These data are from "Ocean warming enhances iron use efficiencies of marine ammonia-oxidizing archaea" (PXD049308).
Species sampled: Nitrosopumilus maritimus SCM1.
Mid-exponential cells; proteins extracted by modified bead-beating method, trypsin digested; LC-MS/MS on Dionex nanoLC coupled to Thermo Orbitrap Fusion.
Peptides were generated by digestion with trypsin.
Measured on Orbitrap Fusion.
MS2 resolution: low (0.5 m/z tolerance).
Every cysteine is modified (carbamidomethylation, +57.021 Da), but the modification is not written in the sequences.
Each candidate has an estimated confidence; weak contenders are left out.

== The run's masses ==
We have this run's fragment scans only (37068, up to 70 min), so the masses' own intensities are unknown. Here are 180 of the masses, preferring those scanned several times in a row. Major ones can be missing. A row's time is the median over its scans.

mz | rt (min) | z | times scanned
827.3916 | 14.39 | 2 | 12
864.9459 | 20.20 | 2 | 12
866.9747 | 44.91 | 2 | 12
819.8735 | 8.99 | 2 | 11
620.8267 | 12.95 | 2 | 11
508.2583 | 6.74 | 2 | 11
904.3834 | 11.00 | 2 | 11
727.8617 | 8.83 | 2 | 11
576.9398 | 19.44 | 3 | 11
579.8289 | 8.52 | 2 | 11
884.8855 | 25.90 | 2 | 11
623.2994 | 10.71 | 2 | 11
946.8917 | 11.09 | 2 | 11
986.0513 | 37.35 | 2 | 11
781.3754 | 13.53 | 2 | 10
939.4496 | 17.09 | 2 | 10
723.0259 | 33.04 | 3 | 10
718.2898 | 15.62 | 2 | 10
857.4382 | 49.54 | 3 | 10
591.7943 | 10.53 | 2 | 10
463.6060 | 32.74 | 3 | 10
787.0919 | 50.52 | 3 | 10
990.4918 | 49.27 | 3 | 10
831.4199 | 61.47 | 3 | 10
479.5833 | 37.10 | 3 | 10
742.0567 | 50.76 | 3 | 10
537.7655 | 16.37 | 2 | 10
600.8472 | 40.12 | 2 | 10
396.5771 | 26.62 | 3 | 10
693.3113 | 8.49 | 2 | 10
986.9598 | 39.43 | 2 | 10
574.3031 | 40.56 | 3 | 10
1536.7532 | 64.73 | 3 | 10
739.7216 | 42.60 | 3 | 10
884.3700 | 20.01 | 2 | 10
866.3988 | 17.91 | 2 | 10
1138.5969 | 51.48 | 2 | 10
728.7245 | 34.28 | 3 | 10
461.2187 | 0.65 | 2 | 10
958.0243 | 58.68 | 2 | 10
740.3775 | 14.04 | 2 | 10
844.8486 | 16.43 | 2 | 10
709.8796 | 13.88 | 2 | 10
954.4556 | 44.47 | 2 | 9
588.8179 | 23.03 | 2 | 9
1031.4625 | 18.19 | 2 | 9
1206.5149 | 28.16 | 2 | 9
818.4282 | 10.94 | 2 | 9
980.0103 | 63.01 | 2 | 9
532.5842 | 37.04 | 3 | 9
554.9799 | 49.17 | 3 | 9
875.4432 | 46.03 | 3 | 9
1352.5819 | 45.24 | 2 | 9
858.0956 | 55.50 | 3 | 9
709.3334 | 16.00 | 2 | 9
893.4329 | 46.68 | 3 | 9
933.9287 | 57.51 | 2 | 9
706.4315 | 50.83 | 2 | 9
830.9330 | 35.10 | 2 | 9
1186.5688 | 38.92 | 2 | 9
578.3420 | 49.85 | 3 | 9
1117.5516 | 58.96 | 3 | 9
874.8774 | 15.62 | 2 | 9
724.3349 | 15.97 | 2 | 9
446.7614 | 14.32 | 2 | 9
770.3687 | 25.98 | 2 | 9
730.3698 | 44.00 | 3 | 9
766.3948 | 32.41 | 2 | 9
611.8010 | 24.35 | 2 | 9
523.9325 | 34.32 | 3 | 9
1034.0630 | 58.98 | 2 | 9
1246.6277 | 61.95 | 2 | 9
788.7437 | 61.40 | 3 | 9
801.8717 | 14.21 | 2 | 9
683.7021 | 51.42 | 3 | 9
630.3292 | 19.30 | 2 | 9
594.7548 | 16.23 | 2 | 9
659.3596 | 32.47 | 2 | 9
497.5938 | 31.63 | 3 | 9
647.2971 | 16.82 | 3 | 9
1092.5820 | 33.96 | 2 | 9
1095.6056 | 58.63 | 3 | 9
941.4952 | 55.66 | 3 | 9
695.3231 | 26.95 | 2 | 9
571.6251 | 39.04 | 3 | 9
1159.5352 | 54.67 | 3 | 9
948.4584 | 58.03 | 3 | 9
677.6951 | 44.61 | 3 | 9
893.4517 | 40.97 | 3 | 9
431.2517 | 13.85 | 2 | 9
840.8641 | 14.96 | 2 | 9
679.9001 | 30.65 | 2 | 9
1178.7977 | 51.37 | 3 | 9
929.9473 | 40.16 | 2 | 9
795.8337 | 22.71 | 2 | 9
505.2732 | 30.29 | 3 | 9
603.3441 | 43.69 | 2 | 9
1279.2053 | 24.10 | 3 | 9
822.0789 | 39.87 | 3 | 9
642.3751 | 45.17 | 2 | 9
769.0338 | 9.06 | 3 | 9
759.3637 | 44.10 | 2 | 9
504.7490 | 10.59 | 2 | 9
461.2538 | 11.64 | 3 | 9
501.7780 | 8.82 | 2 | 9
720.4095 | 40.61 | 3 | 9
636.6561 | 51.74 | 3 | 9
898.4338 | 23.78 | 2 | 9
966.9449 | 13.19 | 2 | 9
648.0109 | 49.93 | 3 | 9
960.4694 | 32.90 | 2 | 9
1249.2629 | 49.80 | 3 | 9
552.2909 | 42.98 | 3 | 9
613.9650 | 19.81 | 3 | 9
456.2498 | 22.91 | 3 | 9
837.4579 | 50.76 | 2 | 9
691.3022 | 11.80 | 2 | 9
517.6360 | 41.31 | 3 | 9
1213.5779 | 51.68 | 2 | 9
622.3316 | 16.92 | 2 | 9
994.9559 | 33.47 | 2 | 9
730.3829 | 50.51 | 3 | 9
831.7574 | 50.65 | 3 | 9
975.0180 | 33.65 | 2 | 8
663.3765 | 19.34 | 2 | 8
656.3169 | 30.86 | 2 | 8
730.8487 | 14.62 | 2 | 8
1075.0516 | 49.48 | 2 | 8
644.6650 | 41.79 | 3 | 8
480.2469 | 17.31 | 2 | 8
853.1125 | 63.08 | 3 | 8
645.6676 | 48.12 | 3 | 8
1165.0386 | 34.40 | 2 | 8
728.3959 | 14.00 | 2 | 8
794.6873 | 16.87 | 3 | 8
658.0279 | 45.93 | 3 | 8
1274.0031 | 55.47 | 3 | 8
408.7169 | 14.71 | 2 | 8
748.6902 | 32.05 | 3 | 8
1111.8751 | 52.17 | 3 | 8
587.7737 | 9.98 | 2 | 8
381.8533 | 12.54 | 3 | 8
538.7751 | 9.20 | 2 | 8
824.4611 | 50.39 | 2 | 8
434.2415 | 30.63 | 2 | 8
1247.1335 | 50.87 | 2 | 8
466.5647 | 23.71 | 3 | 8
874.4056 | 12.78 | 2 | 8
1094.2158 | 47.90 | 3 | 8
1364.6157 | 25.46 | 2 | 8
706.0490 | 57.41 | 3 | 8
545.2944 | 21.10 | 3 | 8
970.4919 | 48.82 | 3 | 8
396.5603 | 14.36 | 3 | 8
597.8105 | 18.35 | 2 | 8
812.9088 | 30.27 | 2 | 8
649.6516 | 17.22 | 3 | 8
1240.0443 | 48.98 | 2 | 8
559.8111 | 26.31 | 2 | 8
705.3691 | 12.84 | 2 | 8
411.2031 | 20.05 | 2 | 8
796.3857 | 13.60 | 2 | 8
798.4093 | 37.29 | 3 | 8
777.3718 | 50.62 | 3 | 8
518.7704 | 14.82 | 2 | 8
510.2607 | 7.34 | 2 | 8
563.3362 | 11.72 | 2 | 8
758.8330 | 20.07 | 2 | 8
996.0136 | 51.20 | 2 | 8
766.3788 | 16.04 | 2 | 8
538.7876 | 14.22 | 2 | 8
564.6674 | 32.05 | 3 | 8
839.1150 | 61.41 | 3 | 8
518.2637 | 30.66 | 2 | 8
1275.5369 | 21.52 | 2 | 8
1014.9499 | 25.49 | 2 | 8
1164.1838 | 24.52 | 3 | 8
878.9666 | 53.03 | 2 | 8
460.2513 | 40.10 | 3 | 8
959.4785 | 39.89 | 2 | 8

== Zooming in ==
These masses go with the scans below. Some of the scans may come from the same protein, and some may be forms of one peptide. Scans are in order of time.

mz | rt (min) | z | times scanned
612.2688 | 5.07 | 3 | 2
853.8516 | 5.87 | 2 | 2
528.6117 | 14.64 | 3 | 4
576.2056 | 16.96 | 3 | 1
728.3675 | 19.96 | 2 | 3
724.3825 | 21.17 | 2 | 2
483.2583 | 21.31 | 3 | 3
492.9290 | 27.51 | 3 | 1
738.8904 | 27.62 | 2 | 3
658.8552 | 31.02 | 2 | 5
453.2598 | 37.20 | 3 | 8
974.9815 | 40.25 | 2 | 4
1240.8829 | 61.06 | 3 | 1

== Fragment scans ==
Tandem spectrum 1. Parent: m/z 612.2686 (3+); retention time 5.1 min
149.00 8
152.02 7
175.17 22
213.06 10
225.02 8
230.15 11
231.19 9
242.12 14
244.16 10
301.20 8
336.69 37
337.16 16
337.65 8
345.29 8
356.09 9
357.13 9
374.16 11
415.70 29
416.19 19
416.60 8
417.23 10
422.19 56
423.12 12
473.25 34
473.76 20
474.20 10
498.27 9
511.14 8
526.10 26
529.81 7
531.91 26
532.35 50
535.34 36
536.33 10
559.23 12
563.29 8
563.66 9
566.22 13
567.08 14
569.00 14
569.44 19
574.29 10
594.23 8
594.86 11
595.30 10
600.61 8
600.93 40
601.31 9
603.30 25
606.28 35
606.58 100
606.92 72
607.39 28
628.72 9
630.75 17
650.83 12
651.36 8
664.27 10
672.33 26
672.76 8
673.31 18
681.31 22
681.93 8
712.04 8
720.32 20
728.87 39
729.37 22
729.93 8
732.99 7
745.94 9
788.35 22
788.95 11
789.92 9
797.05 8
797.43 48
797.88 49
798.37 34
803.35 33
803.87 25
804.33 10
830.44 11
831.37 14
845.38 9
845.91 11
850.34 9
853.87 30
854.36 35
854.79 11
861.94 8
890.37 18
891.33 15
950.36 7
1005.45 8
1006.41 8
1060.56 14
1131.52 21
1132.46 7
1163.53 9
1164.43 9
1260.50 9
Rank 1: KTDETEADDGTHISCR
Confidence in the match: confident, 99%
Peak annotations:
* 175.17 = y1+
* 213.06 = b2-NH3+
* 230.15 = b2+
* 336.69 = y5++
* 345.29 = b3+
* 422.19 = y3+
* 423.12 = y3+ M+1
* 473.25 = y8++
* 531.91 = b10++
* 535.34 = y4+
* 536.33 = y4+ M+1
* 566.22 = y10++
* 606.58 = p-H2O+++
* 630.75 = y11++
* 650.83 = b12++
* 672.33 = y5+
* 681.31 = y12++
* 745.94 = y13++
* 803.35 = y14++
* 830.44 = y7+
* 853.87 = y15++
* 890.37 = b8+
* 1005.45 = b9+
* 1060.56 = y9+
* 1131.52 = y10+
* 1132.46 = y10+ M+1
* 1163.53 = b11+
* 1260.50 = y11+

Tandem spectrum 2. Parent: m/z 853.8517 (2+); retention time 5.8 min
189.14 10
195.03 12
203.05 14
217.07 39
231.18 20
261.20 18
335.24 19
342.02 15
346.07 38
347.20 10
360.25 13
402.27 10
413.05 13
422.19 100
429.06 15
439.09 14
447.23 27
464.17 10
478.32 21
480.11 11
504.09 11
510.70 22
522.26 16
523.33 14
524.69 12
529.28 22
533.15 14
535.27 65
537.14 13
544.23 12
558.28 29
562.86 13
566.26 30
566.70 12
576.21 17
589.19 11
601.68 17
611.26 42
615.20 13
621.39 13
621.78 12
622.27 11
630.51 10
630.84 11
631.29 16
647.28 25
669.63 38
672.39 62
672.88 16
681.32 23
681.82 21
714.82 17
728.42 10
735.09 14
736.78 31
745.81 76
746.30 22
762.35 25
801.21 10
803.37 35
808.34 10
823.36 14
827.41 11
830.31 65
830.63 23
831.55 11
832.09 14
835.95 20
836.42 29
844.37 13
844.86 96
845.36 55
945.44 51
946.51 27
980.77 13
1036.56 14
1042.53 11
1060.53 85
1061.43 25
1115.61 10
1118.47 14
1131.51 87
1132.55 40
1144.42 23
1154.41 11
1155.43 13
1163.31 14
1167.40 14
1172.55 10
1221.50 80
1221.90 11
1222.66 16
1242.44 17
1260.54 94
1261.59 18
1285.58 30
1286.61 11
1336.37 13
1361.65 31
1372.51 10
Against scan 1, this peptide measures about 128.10 Da lighter. The peaks in common include that scan's y9+, y10+, y10++, y11+, y11++, y12++, y13++ and y14++. Shifted by that mass: that scan's b3+ to 217.07 (b2+ here), b8+ to 762.35 (b7+ here).
Rank 1: TDETEADDGTHISCR
Confidence in the match: confident, 99%
Peak annotations:
* 189.14 = a2+
* 217.07 = b2+
* 335.24 = y2+
* 346.07 = b3+
* 422.19 = y3+
* 447.23 = b4+
* 535.27 = y4+
* 558.28 = b5-H2O+
* 566.26 = y10++
* 576.21 = b5+
* 630.84 = y11++
* 647.28 = b6+
* 672.39 = y5+
* 681.32 = y12++
* 745.81 = y13++
* 762.35 = b7+
* 803.37 = y14++
* 830.31 = y7+
* 844.86 = p-H2O++
* 945.44 = y8+
* 946.51 = y8+ M+1
* 1060.53 = y9+
* 1061.43 = y9+ M+1
* 1131.51 = y10+
* 1132.55 = y10+ M+1
* 1154.41 = b11-H2O+
* 1172.55 = b11+
* 1260.54 = y11+
* 1261.59 = y11+ M+1
* 1285.58 = b12+
* 1286.61 = b12+ M+1
* 1361.65 = y12+
* 1372.51 = b13+

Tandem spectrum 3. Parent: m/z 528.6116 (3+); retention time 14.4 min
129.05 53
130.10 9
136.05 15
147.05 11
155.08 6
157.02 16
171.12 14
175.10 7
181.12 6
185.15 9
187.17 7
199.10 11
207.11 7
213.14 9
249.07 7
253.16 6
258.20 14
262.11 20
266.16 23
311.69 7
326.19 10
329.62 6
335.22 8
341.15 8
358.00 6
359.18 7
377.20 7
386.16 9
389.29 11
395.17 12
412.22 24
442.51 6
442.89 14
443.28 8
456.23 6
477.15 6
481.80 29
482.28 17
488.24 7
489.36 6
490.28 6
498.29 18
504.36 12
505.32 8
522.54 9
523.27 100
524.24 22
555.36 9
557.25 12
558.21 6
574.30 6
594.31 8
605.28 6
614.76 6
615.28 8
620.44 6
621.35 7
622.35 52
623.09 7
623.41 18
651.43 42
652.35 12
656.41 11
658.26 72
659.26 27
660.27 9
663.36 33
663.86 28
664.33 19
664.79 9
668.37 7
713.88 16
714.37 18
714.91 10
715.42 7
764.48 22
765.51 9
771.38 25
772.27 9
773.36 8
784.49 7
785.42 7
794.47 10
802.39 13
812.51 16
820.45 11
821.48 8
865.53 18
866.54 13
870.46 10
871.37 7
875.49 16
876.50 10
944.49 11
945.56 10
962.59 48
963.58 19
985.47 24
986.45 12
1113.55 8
Rank 1: HQEQVPTLFDNKK
Confidence in the match: confident, 99%
Peak annotations:
* 129.05 = y1-H2O+
* 147.05 = y1+
* 249.07 = b2-NH3+
* 258.20 = y2-NH3+
* 266.16 = b2+
* 311.69 = b5++
* 326.19 = y5++
* 377.20 = b3-H2O+
* 389.29 = y3+
* 395.17 = b3+
* 481.80 = y8++
* 504.36 = y4+
* 523.27 = b4+
* 524.24 = b4+ M+1
* 594.31 = a5+
* 605.28 = b5-NH3+
* 622.35 = b5+
* 651.43 = y5+
* 652.35 = y5+ M+1
* 764.48 = y6+
* 765.51 = y6+ M+1
* 802.39 = b7-H2O+
* 820.45 = b7+
* 865.53 = y7+
* 962.59 = y8+
* 963.58 = y8+ M+1

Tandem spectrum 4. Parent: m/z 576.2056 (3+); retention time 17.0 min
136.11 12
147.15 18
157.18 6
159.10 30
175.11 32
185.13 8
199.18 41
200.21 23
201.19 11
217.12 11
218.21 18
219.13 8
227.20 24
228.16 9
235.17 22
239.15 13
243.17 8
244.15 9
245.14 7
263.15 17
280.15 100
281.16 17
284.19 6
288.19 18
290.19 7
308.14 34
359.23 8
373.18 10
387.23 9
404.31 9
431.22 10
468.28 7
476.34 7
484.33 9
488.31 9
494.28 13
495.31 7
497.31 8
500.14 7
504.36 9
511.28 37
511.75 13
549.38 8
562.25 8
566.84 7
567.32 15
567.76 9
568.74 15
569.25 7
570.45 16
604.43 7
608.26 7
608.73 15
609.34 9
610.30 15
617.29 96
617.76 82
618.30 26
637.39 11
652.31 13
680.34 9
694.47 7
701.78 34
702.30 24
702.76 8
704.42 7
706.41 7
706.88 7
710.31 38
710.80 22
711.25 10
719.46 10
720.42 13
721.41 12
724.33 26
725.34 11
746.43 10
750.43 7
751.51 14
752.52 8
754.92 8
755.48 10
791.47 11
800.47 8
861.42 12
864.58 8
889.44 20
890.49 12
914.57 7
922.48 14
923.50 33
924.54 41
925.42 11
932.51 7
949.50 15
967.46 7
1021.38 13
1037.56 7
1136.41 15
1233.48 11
Rank 1: CFWPDCHNCCDR
Confidence in the match: confident, 99%
Peak annotations:
* 157.18 = y1-H2O+
* 159.10 = imm(W)
* 175.11 = y1+
* 280.15 = a2+
* 308.14 = b2+
* 431.22 = y6++
* 476.34 = b3-H2O+
* 494.28 = b3+
* 511.28 = y7++
* 568.74 = y8++
* 570.45 = p-H2O+++
* 608.26 = y9-H2O++
* 610.30 = y4+
* 617.29 = y9++
* 710.31 = y10++
* 719.46 = b10++
* 724.33 = y5+
* 725.34 = y5+ M+1
* 861.42 = y6+
* 1021.38 = y7+
* 1136.41 = y8+
* 1233.48 = y9+

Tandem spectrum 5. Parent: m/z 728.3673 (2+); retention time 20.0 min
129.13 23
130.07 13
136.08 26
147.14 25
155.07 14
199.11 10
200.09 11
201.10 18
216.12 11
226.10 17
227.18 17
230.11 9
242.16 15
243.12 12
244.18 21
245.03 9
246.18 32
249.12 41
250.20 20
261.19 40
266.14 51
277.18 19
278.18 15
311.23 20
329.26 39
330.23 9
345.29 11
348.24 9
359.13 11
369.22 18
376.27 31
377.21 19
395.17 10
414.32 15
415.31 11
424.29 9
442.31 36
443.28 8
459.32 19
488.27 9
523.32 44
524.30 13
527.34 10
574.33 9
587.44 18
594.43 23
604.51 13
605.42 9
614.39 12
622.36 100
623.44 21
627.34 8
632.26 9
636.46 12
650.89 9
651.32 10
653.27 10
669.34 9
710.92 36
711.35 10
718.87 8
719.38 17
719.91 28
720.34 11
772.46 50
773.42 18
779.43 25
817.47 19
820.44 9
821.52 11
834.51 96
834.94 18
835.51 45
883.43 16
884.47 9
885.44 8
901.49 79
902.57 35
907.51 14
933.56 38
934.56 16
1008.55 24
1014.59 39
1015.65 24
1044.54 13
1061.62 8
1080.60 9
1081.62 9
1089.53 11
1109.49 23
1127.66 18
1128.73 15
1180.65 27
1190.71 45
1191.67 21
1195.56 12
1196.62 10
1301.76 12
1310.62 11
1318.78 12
Relative to scan 3, this peptide measures about 128.09 Da lighter. The peaks in common include that scan's b2+, b3+, b5+, b7+ and y1+. Moved by the same mass: that scan's y3+ to 261.19 (y2+ here), y4+ to 376.27 (y3+ here), y6+ to 636.46 (y5+ here), y8+ to 834.51 (y7+ here).
Rank 1: HQEQVPTLFDNK
Confidence in the match: confident, 99%
Peak annotations:
* 129.13 = y1-H2O+
* 147.14 = y1+
* 244.18 = y2-NH3+
* 249.12 = b2-NH3+
* 261.19 = y2+
* 266.14 = b2+
* 369.22 = y6++
* 376.27 = y3+
* 395.17 = b3+
* 523.32 = y4+ or b4+
* 594.43 = a5+
* 622.36 = b5+
* 623.44 = b5+ M+1
* 636.46 = y5+
* 817.47 = y7-NH3+
* 820.44 = b7+
* 834.51 = y7+
* 933.56 = y8+
* 934.56 = y8+ M+1
* 1061.62 = y9+
* 1080.60 = b9+
* 1190.71 = y10+
* 1191.67 = y10+ M+1
* 1195.56 = b10+
* 1196.62 = b10+ M+1
* 1318.78 = y11+

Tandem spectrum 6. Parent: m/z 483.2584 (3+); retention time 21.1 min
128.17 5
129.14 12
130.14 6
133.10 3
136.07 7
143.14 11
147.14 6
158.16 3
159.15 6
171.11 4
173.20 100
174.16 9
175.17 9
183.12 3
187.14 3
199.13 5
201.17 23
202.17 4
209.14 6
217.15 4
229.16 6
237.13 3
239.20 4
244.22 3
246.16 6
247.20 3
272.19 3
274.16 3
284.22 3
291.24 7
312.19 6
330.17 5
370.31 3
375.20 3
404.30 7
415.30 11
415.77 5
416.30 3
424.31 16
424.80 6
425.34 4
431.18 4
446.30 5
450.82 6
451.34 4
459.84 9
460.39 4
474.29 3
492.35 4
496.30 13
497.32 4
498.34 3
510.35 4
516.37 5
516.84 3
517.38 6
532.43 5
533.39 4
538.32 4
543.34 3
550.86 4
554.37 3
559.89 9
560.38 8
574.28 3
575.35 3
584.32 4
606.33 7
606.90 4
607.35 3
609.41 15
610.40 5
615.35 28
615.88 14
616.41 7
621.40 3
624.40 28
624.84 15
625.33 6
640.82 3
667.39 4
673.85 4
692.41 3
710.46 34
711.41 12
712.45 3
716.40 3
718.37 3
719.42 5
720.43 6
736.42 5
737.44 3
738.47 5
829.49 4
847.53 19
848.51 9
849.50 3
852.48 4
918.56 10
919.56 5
Rank 1: TVESLAHTISYAR
Confidence in the match: confident, 99%
Peak annotations:
* 136.07 = imm(Y)
* 173.20 = a2+
* 175.17 = y1+
* 201.17 = b2+
* 246.16 = y2+
* 312.19 = b3-H2O+
* 330.17 = b3+
* 415.30 = y7-H2O++
* 424.31 = y7++
* 459.84 = y8++
* 496.30 = y4+
* 497.32 = y4+ M+1
* 559.89 = y10++
* 609.41 = y5+
* 610.40 = y5+ M+1
* 615.35 = y11-H2O++
* 624.40 = y11++
* 710.46 = y6+
* 711.41 = y6+ M+1
* 738.47 = b7+
* 847.53 = y7+
* 848.51 = y7+ M+1
* 918.56 = y8+
* 919.56 = y8+ M+1

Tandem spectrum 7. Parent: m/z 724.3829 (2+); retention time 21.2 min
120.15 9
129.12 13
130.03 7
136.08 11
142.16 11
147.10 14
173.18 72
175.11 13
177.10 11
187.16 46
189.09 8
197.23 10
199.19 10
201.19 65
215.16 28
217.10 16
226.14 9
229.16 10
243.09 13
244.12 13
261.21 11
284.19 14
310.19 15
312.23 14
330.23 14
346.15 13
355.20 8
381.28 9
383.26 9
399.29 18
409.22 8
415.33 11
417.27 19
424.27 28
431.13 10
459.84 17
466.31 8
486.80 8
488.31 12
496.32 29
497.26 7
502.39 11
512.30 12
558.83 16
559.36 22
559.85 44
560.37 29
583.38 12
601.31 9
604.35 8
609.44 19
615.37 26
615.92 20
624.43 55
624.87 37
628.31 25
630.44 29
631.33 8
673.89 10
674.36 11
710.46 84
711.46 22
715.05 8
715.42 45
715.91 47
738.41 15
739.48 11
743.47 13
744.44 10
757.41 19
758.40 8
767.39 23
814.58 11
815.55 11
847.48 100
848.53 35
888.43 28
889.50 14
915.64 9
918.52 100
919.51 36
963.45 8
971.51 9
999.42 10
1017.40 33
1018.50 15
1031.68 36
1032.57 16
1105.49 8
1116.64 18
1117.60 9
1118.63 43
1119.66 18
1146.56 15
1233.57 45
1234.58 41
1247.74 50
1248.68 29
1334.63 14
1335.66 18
Same neutral mass as scan 6, in a different charge state and at about the same time. The peaks in common include scan 6's y5+, y6+, y7+, y7++, y8+, y8++, y10++ and y11++.
Rank 1: TVESLAHTISYAR
Confidence in the match: confident, 99%
Peak annotations:
* 136.08 = imm(Y)
* 173.18 = a2+
* 175.11 = y1+
* 201.19 = b2+
* 229.16 = y2-NH3+
* 312.23 = b3-H2O+
* 330.23 = b3+
* 399.29 = b4-H2O+
* 409.22 = y3+
* 417.27 = b4+
* 424.27 = y7++
* 459.84 = y8++
* 496.32 = y4+
* 497.26 = y4+ M+1
* 502.39 = a5+
* 512.30 = b5-H2O+
* 559.85 = y10++
* 583.38 = b6-H2O+
* 601.31 = b6+
* 609.44 = y5+
* 624.43 = y11++
* 673.89 = y12++
* 710.46 = y6+
* 711.46 = y6+ M+1
* 715.42 = p-H2O++
* 738.41 = b7+
* 847.48 = y7+
* 848.53 = y7+ M+1
* 918.52 = y8+
* 919.51 = y8+ M+1
* 1031.68 = y9+
* 1032.57 = y9+ M+1
* 1118.63 = y10+
* 1119.66 = y10+ M+1
* 1247.74 = y11+
* 1248.68 = y11+ M+1

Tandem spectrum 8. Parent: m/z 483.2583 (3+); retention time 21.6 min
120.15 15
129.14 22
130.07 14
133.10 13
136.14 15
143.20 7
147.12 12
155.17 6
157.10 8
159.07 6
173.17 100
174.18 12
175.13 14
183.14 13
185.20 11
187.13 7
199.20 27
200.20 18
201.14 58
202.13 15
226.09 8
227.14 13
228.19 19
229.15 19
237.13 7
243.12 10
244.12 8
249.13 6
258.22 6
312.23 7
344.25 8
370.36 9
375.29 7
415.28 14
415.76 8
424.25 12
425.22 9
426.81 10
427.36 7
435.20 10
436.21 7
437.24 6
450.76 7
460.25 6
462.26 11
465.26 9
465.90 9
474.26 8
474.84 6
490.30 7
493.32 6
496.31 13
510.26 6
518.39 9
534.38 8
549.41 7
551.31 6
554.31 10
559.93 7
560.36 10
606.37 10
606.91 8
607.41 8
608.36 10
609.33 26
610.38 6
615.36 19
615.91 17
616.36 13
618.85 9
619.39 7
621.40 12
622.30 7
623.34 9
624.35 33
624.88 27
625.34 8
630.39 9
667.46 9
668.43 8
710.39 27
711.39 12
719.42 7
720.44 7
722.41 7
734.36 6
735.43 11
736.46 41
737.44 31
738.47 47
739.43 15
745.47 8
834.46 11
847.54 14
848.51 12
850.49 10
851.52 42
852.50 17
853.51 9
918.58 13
The same precursor as scan 6 and at about the same time. Recurring here: that scan's y4+, y5+, y6+, y7+, y7++, y8+, y10++ and y11++.
Rank 1: TVESLAHTISYAR
Confidence in the match: confident, 99%
Peak annotations:
* 136.14 = imm(Y)
* 157.10 = y1-H2O+
* 173.17 = a2+
* 175.13 = y1+
* 183.14 = b2-H2O+
* 201.14 = b2+
* 228.19 = y2-H2O+
* 312.23 = b3-H2O+
* 424.25 = y7++
* 496.31 = y4+
* 559.93 = y10++
* 609.33 = y5+
* 610.38 = y5+ M+1
* 624.35 = y11++
* 710.39 = y6+
* 711.39 = y6+ M+1
* 738.47 = b7+
* 739.43 = b7+ M+1
* 847.54 = y7+
* 918.58 = y8+

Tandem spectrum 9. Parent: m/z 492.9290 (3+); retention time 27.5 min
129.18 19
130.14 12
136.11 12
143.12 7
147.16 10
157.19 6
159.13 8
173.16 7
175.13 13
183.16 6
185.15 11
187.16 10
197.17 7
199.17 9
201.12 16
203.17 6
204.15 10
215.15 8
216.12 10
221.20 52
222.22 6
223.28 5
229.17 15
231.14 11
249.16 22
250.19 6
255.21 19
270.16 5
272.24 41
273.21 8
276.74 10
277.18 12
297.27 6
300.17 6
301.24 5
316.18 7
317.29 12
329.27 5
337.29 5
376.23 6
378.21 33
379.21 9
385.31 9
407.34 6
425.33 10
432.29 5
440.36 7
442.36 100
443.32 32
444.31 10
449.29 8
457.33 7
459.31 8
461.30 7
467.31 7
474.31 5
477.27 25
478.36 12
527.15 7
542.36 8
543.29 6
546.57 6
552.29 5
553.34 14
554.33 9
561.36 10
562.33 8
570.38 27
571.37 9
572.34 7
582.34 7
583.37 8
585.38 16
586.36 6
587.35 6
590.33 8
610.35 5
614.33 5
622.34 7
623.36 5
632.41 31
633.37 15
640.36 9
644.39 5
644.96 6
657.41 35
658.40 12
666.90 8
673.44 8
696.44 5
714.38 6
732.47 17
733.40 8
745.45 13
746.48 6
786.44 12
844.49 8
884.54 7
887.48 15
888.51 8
Rank 1: TFEVITESQGIPR
Confidence in the match: confident, 99%
Peak annotations:
* 157.19 = y1-H2O+
* 175.13 = y1+
* 221.20 = a2+
* 231.14 = b2-H2O+
* 249.16 = b2+
* 255.21 = y2-NH3+
* 272.24 = y2+
* 329.27 = y6++
* 378.21 = b3+
* 379.21 = b3+ M+1
* 385.31 = y3+
* 425.33 = y4-NH3+
* 442.36 = y4+
* 443.32 = y4+ M+1
* 459.31 = b4-H2O+
* 477.27 = b4+
* 553.34 = y5-NH3+
* 570.38 = y5+
* 571.37 = y5+ M+1
* 590.33 = b5+
* 640.36 = y6-NH3+
* 657.41 = y6+
* 658.40 = y6+ M+1
* 673.44 = b6-H2O+
* 786.44 = y7+
* 887.48 = y8+
* 888.51 = y8+ M+1

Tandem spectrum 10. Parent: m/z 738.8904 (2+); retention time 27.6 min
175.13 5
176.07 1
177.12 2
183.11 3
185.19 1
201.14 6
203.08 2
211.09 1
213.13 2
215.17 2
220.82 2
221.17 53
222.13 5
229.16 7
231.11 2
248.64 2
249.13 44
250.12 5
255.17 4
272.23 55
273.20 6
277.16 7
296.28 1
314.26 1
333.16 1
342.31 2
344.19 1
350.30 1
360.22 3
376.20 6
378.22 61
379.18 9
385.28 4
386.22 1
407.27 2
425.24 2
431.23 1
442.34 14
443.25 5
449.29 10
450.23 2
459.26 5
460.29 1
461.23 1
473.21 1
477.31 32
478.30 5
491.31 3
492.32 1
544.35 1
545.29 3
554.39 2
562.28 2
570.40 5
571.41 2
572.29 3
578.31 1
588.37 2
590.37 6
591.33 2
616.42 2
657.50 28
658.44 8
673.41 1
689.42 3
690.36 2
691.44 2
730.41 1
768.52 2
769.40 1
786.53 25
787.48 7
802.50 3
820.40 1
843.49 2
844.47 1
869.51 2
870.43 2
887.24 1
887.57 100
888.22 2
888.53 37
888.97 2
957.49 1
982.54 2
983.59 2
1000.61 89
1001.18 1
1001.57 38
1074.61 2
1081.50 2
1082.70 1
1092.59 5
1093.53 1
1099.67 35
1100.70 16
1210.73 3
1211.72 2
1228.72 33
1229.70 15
Same neutral mass as scan 9, in a different charge state and at about the same time. The peaks in common include scan 9's y1+, y2+, y3+, y4+, y5+, y6+, y7+ and y8+.
Rank 1: TFEVITESQGIPR
Confidence in the match: confident, 99%
Peak annotations:
* 175.13 = y1+
* 221.17 = a2+
* 231.11 = b2-H2O+
* 249.13 = b2+
* 255.17 = y2-NH3+
* 272.23 = y2+
* 360.22 = b3-H2O+
* 378.22 = b3+
* 379.18 = b3+ M+1
* 385.28 = y3+
* 386.22 = y3+ M+1
* 442.34 = y4+
* 443.25 = y4+ M+1
* 449.29 = a4+
* 459.26 = b4-H2O+
* 460.29 = b4-H2O+ M+1
* 477.31 = b4+
* 478.30 = b4+ M+1
* 570.40 = y5+
* 571.41 = y5+ M+1
* 572.29 = b5-H2O+
* 590.37 = b5+
* 591.33 = b5+ M+1
* 657.50 = y6+
* 658.44 = y6+ M+1
* 786.53 = y7+
* 787.48 = y7+ M+1
* 802.50 = b7-H2O+
* 887.57 = y8+
* 982.54 = y9-H2O+
* 1000.61 = y9+
* 1092.59 = b10+
* 1093.53 = b10+ M+1
* 1099.67 = y10+
* 1100.70 = y10+ M+1
* 1210.73 = y11-H2O+
* 1228.72 = y11+
* 1229.70 = y11+ M+1

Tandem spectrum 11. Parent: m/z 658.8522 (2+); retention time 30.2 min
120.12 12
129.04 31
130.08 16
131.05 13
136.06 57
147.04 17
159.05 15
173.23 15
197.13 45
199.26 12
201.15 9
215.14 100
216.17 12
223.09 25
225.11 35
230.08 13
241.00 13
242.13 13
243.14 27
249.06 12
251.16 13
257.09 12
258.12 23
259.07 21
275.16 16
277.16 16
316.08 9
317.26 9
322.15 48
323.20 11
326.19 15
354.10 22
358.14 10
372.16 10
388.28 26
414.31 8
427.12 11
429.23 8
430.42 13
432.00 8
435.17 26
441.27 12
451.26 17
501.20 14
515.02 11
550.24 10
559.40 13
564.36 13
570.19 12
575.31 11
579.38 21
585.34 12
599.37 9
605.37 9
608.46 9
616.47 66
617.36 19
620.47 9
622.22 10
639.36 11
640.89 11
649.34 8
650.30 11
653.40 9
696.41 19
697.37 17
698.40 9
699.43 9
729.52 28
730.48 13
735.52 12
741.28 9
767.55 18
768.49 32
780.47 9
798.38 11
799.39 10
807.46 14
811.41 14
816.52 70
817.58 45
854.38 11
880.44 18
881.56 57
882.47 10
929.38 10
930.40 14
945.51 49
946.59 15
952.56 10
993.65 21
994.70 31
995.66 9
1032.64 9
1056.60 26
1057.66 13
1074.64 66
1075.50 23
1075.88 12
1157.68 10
Rank 1: EIEESLDLLQK
Confidence in the match: confident, 99%
Peak annotations:
* 147.04 = y1+
* 215.14 = a2+
* 225.11 = b2-H2O+
* 243.14 = b2+
* 275.16 = y2+
* 372.16 = b3+
* 388.28 = y3+
* 501.20 = b4+
* 599.37 = y5-NH3+
* 616.47 = y5+
* 617.36 = y5+ M+1
* 729.52 = y6+
* 730.48 = y6+ M+1
* 798.38 = b7-H2O+
* 816.52 = y7+
* 817.58 = y7+ M+1
* 945.51 = y8+
* 946.59 = y8+ M+1
* 1056.60 = y9-H2O+
* 1057.66 = y9-H2O+ M+1
* 1074.64 = y9+
* 1075.50 = y9+ M+1

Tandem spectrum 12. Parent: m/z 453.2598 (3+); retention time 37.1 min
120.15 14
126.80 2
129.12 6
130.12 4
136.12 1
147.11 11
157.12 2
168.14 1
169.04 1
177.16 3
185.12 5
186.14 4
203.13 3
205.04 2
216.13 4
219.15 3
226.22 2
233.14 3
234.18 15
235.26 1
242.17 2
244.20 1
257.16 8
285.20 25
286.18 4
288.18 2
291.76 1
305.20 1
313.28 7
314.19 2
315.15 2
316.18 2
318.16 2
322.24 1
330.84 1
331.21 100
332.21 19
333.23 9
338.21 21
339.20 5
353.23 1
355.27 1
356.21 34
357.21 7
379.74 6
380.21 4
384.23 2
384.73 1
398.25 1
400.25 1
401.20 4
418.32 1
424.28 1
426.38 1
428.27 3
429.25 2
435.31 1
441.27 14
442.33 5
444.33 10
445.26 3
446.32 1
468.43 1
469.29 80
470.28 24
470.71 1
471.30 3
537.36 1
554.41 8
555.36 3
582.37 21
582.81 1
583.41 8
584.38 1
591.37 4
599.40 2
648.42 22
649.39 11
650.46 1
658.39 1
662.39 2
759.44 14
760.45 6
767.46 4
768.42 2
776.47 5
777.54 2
Rank 1: HFALIQGFIPSK
Confidence in the match: confident, 99%
Peak annotations:
* 120.15 = imm(F)
* 129.12 = y1-H2O+
* 147.11 = y1+
* 216.13 = y2-H2O+
* 234.18 = y2+
* 257.16 = a2+
* 285.20 = b2+
* 313.28 = y3-H2O+
* 331.21 = y3+
* 338.21 = b3-H2O+
* 356.21 = b3+
* 357.21 = b3+ M+1
* 384.23 = b7++
* 441.27 = a4+
* 444.33 = y4+
* 469.29 = b4+
* 470.28 = b4+ M+1
* 582.37 = b5+
* 591.37 = y5+
* 648.42 = y6+
* 649.39 = y6+ M+1
* 759.44 = y7-NH3+
* 760.45 = y7-NH3+ M+1
* 767.46 = b7+
* 768.42 = b7+ M+1
* 776.47 = y7+
* 777.54 = y7+ M+1

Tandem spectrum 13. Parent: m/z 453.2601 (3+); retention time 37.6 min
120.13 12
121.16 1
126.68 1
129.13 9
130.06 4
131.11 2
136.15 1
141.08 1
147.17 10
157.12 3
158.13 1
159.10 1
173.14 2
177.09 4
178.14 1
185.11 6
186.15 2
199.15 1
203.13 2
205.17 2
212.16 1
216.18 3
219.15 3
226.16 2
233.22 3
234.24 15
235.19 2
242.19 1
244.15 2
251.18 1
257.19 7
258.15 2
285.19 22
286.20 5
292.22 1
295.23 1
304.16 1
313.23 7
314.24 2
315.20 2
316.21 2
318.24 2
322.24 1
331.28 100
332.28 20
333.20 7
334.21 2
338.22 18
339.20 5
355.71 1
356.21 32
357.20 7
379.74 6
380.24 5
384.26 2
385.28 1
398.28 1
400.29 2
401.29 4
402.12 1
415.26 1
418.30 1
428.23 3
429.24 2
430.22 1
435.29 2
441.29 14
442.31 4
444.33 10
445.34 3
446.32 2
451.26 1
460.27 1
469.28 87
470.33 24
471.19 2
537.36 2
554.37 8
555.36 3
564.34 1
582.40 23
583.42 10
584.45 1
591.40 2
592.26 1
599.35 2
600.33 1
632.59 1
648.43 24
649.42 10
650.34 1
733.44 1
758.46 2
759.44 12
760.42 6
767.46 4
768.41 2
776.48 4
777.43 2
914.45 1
The same precursor as scan 12 and at about the same time. Shared peaks include scan 12's b7++, y1+, y2+, y3+, y4+, y5+, y6+ and y7+.
Rank 1: HFALIQGFIPSK
Confidence in the match: confident, 99%
Peak annotations:
* 120.13 = imm(F)
* 129.13 = y1-H2O+
* 147.17 = y1+
* 216.18 = y2-H2O+
* 234.24 = y2+
* 257.19 = a2+
* 285.19 = b2+
* 313.23 = y3-H2O+
* 331.28 = y3+
* 338.22 = b3-H2O+
* 356.21 = b3+
* 357.20 = b3+ M+1
* 384.26 = b7++
* 441.29 = a4+
* 444.33 = y4+
* 469.28 = b4+
* 470.33 = b4+ M+1
* 582.40 = b5+
* 583.42 = b5+ M+1
* 591.40 = y5+
* 648.43 = y6+
* 649.42 = y6+ M+1
* 758.46 = y7-H2O+
* 759.44 = y7-NH3+
* 760.42 = y7-NH3+ M+1
* 767.46 = b7+
* 768.41 = b7+ M+1
* 776.48 = y7+
* 777.43 = y7+ M+1

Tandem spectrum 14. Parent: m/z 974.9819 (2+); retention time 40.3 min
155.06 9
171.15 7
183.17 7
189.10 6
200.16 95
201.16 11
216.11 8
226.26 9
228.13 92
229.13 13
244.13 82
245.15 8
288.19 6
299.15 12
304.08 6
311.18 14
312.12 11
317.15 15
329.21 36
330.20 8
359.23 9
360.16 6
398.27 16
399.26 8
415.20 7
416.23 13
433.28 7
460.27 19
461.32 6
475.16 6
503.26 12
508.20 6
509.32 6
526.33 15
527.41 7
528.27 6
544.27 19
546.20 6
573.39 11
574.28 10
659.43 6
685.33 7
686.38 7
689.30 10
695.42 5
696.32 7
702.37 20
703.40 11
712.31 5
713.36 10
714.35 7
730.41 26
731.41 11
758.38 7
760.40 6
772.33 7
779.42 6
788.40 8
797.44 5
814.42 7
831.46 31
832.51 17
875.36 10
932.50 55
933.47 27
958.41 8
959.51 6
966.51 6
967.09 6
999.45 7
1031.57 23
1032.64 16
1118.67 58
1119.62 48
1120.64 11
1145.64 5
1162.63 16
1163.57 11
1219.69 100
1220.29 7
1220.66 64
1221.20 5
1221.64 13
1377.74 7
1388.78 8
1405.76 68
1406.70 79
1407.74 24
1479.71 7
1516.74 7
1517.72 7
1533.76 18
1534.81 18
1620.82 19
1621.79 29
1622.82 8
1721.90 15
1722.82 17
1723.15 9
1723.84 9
Rank 1: NITSQWTSVTEEITDPK
Confidence in the match: confident, 99%
Peak annotations:
* 200.16 = a2+
* 226.26 = y2-H2O+
* 228.13 = b2+
* 244.13 = y2+
* 311.18 = b3-H2O+
* 329.21 = b3+
* 359.23 = y3+
* 398.27 = b4-H2O+
* 416.23 = b4+
* 460.27 = y4+
* 461.32 = y4+ M+1
* 526.33 = b5-H2O+
* 544.27 = b5+
* 573.39 = y5+
* 685.33 = y6-NH3+
* 702.37 = y6+
* 712.31 = b6-H2O+
* 713.36 = b6-NH3+
* 730.41 = b6+
* 731.41 = b6+ M+1
* 758.38 = y13-H2O++
* 831.46 = y7+ or b7+
* 932.50 = y8+
* 933.47 = y8+ M+1
* 999.45 = b9-H2O+
* 1031.57 = y9+
* 1032.64 = y9+ M+1
* 1118.67 = y10+
* 1119.62 = y10+ M+1
* 1219.69 = y11+
* 1388.78 = y12-NH3+
* 1405.76 = y12+
* 1516.74 = y13-NH3+
* 1517.72 = y13-NH3+ M+1
* 1533.76 = y13+
* 1534.81 = y13+ M+1
* 1620.82 = y14+
* 1721.90 = y15+
* 1722.82 = y15+ M+1

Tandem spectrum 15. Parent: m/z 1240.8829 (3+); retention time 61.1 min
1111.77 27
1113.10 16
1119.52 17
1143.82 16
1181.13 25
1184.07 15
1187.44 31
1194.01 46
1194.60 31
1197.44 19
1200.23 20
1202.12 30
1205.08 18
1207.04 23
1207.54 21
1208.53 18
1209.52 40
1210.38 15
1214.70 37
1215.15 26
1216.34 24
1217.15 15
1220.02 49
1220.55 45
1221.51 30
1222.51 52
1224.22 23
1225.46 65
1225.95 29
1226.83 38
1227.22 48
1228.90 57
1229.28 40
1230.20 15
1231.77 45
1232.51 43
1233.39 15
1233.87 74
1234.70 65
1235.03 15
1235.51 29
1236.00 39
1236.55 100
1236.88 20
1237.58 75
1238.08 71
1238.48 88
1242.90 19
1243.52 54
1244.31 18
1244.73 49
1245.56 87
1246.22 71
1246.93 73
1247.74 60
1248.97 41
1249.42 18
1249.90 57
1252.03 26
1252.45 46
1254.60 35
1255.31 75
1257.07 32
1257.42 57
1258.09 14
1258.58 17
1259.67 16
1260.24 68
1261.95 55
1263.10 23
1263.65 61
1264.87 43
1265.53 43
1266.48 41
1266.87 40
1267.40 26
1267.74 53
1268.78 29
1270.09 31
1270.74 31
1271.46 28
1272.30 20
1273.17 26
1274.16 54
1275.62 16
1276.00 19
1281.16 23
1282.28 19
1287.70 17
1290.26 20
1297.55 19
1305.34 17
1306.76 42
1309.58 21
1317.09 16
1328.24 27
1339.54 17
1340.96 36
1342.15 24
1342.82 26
Rank 1: not identified

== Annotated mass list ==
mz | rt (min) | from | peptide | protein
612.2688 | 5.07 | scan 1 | KTDETEADDGTHISCR | Zinc/iron-chelating domain-containing protein (A9A469)
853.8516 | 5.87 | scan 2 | TDETEADDGTHISCR | Zinc/iron-chelating domain-containing protein (A9A469)
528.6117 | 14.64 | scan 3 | HQEQVPTLFDNKK | A-type ATP synthase subunit I (A9A2R2)
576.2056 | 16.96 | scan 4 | CFWPDCHNCCDR | Zinc/iron-chelating domain-containing protein (A9A469)
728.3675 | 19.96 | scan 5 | HQEQVPTLFDNK | A-type ATP synthase subunit I (A9A2R2)
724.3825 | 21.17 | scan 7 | TVESLAHTISYAR | A-type ATP synthase subunit I (A9A2R2)
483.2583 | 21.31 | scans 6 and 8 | TVESLAHTISYAR | A-type ATP synthase subunit I (A9A2R2)
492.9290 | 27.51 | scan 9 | TFEVITESQGIPR | A-type ATP synthase subunit I (A9A2R2)
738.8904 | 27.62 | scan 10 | TFEVITESQGIPR | A-type ATP synthase subunit I (A9A2R2)
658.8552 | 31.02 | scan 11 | EIEESLDLLQK | Zinc/iron-chelating domain-containing protein (A9A469)
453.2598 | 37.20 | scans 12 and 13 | HFALIQGFIPSK | A-type ATP synthase subunit I (A9A2R2)
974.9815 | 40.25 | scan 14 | NITSQWTSVTEEITDPK | A-type ATP synthase subunit I (A9A2R2)
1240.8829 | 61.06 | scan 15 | unassigned | -

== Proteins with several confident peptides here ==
- Scans 1, 2, 4 and 11: 4 peptides of Zinc/iron-chelating domain-containing protein (Nmar_0357, A9A469). These scans cover residues 5-15, 62-73 and 129-144 of its 234 residues.
- Scans 3, 5, 6, 7, 8, 9, 10, 12, 13 and 14: 6 peptides of A-type ATP synthase subunit I (Nmar_1693, A9A2R2). These scans cover residues 287-298, 305-334, 338-350 and 597-609 of its 699 residues.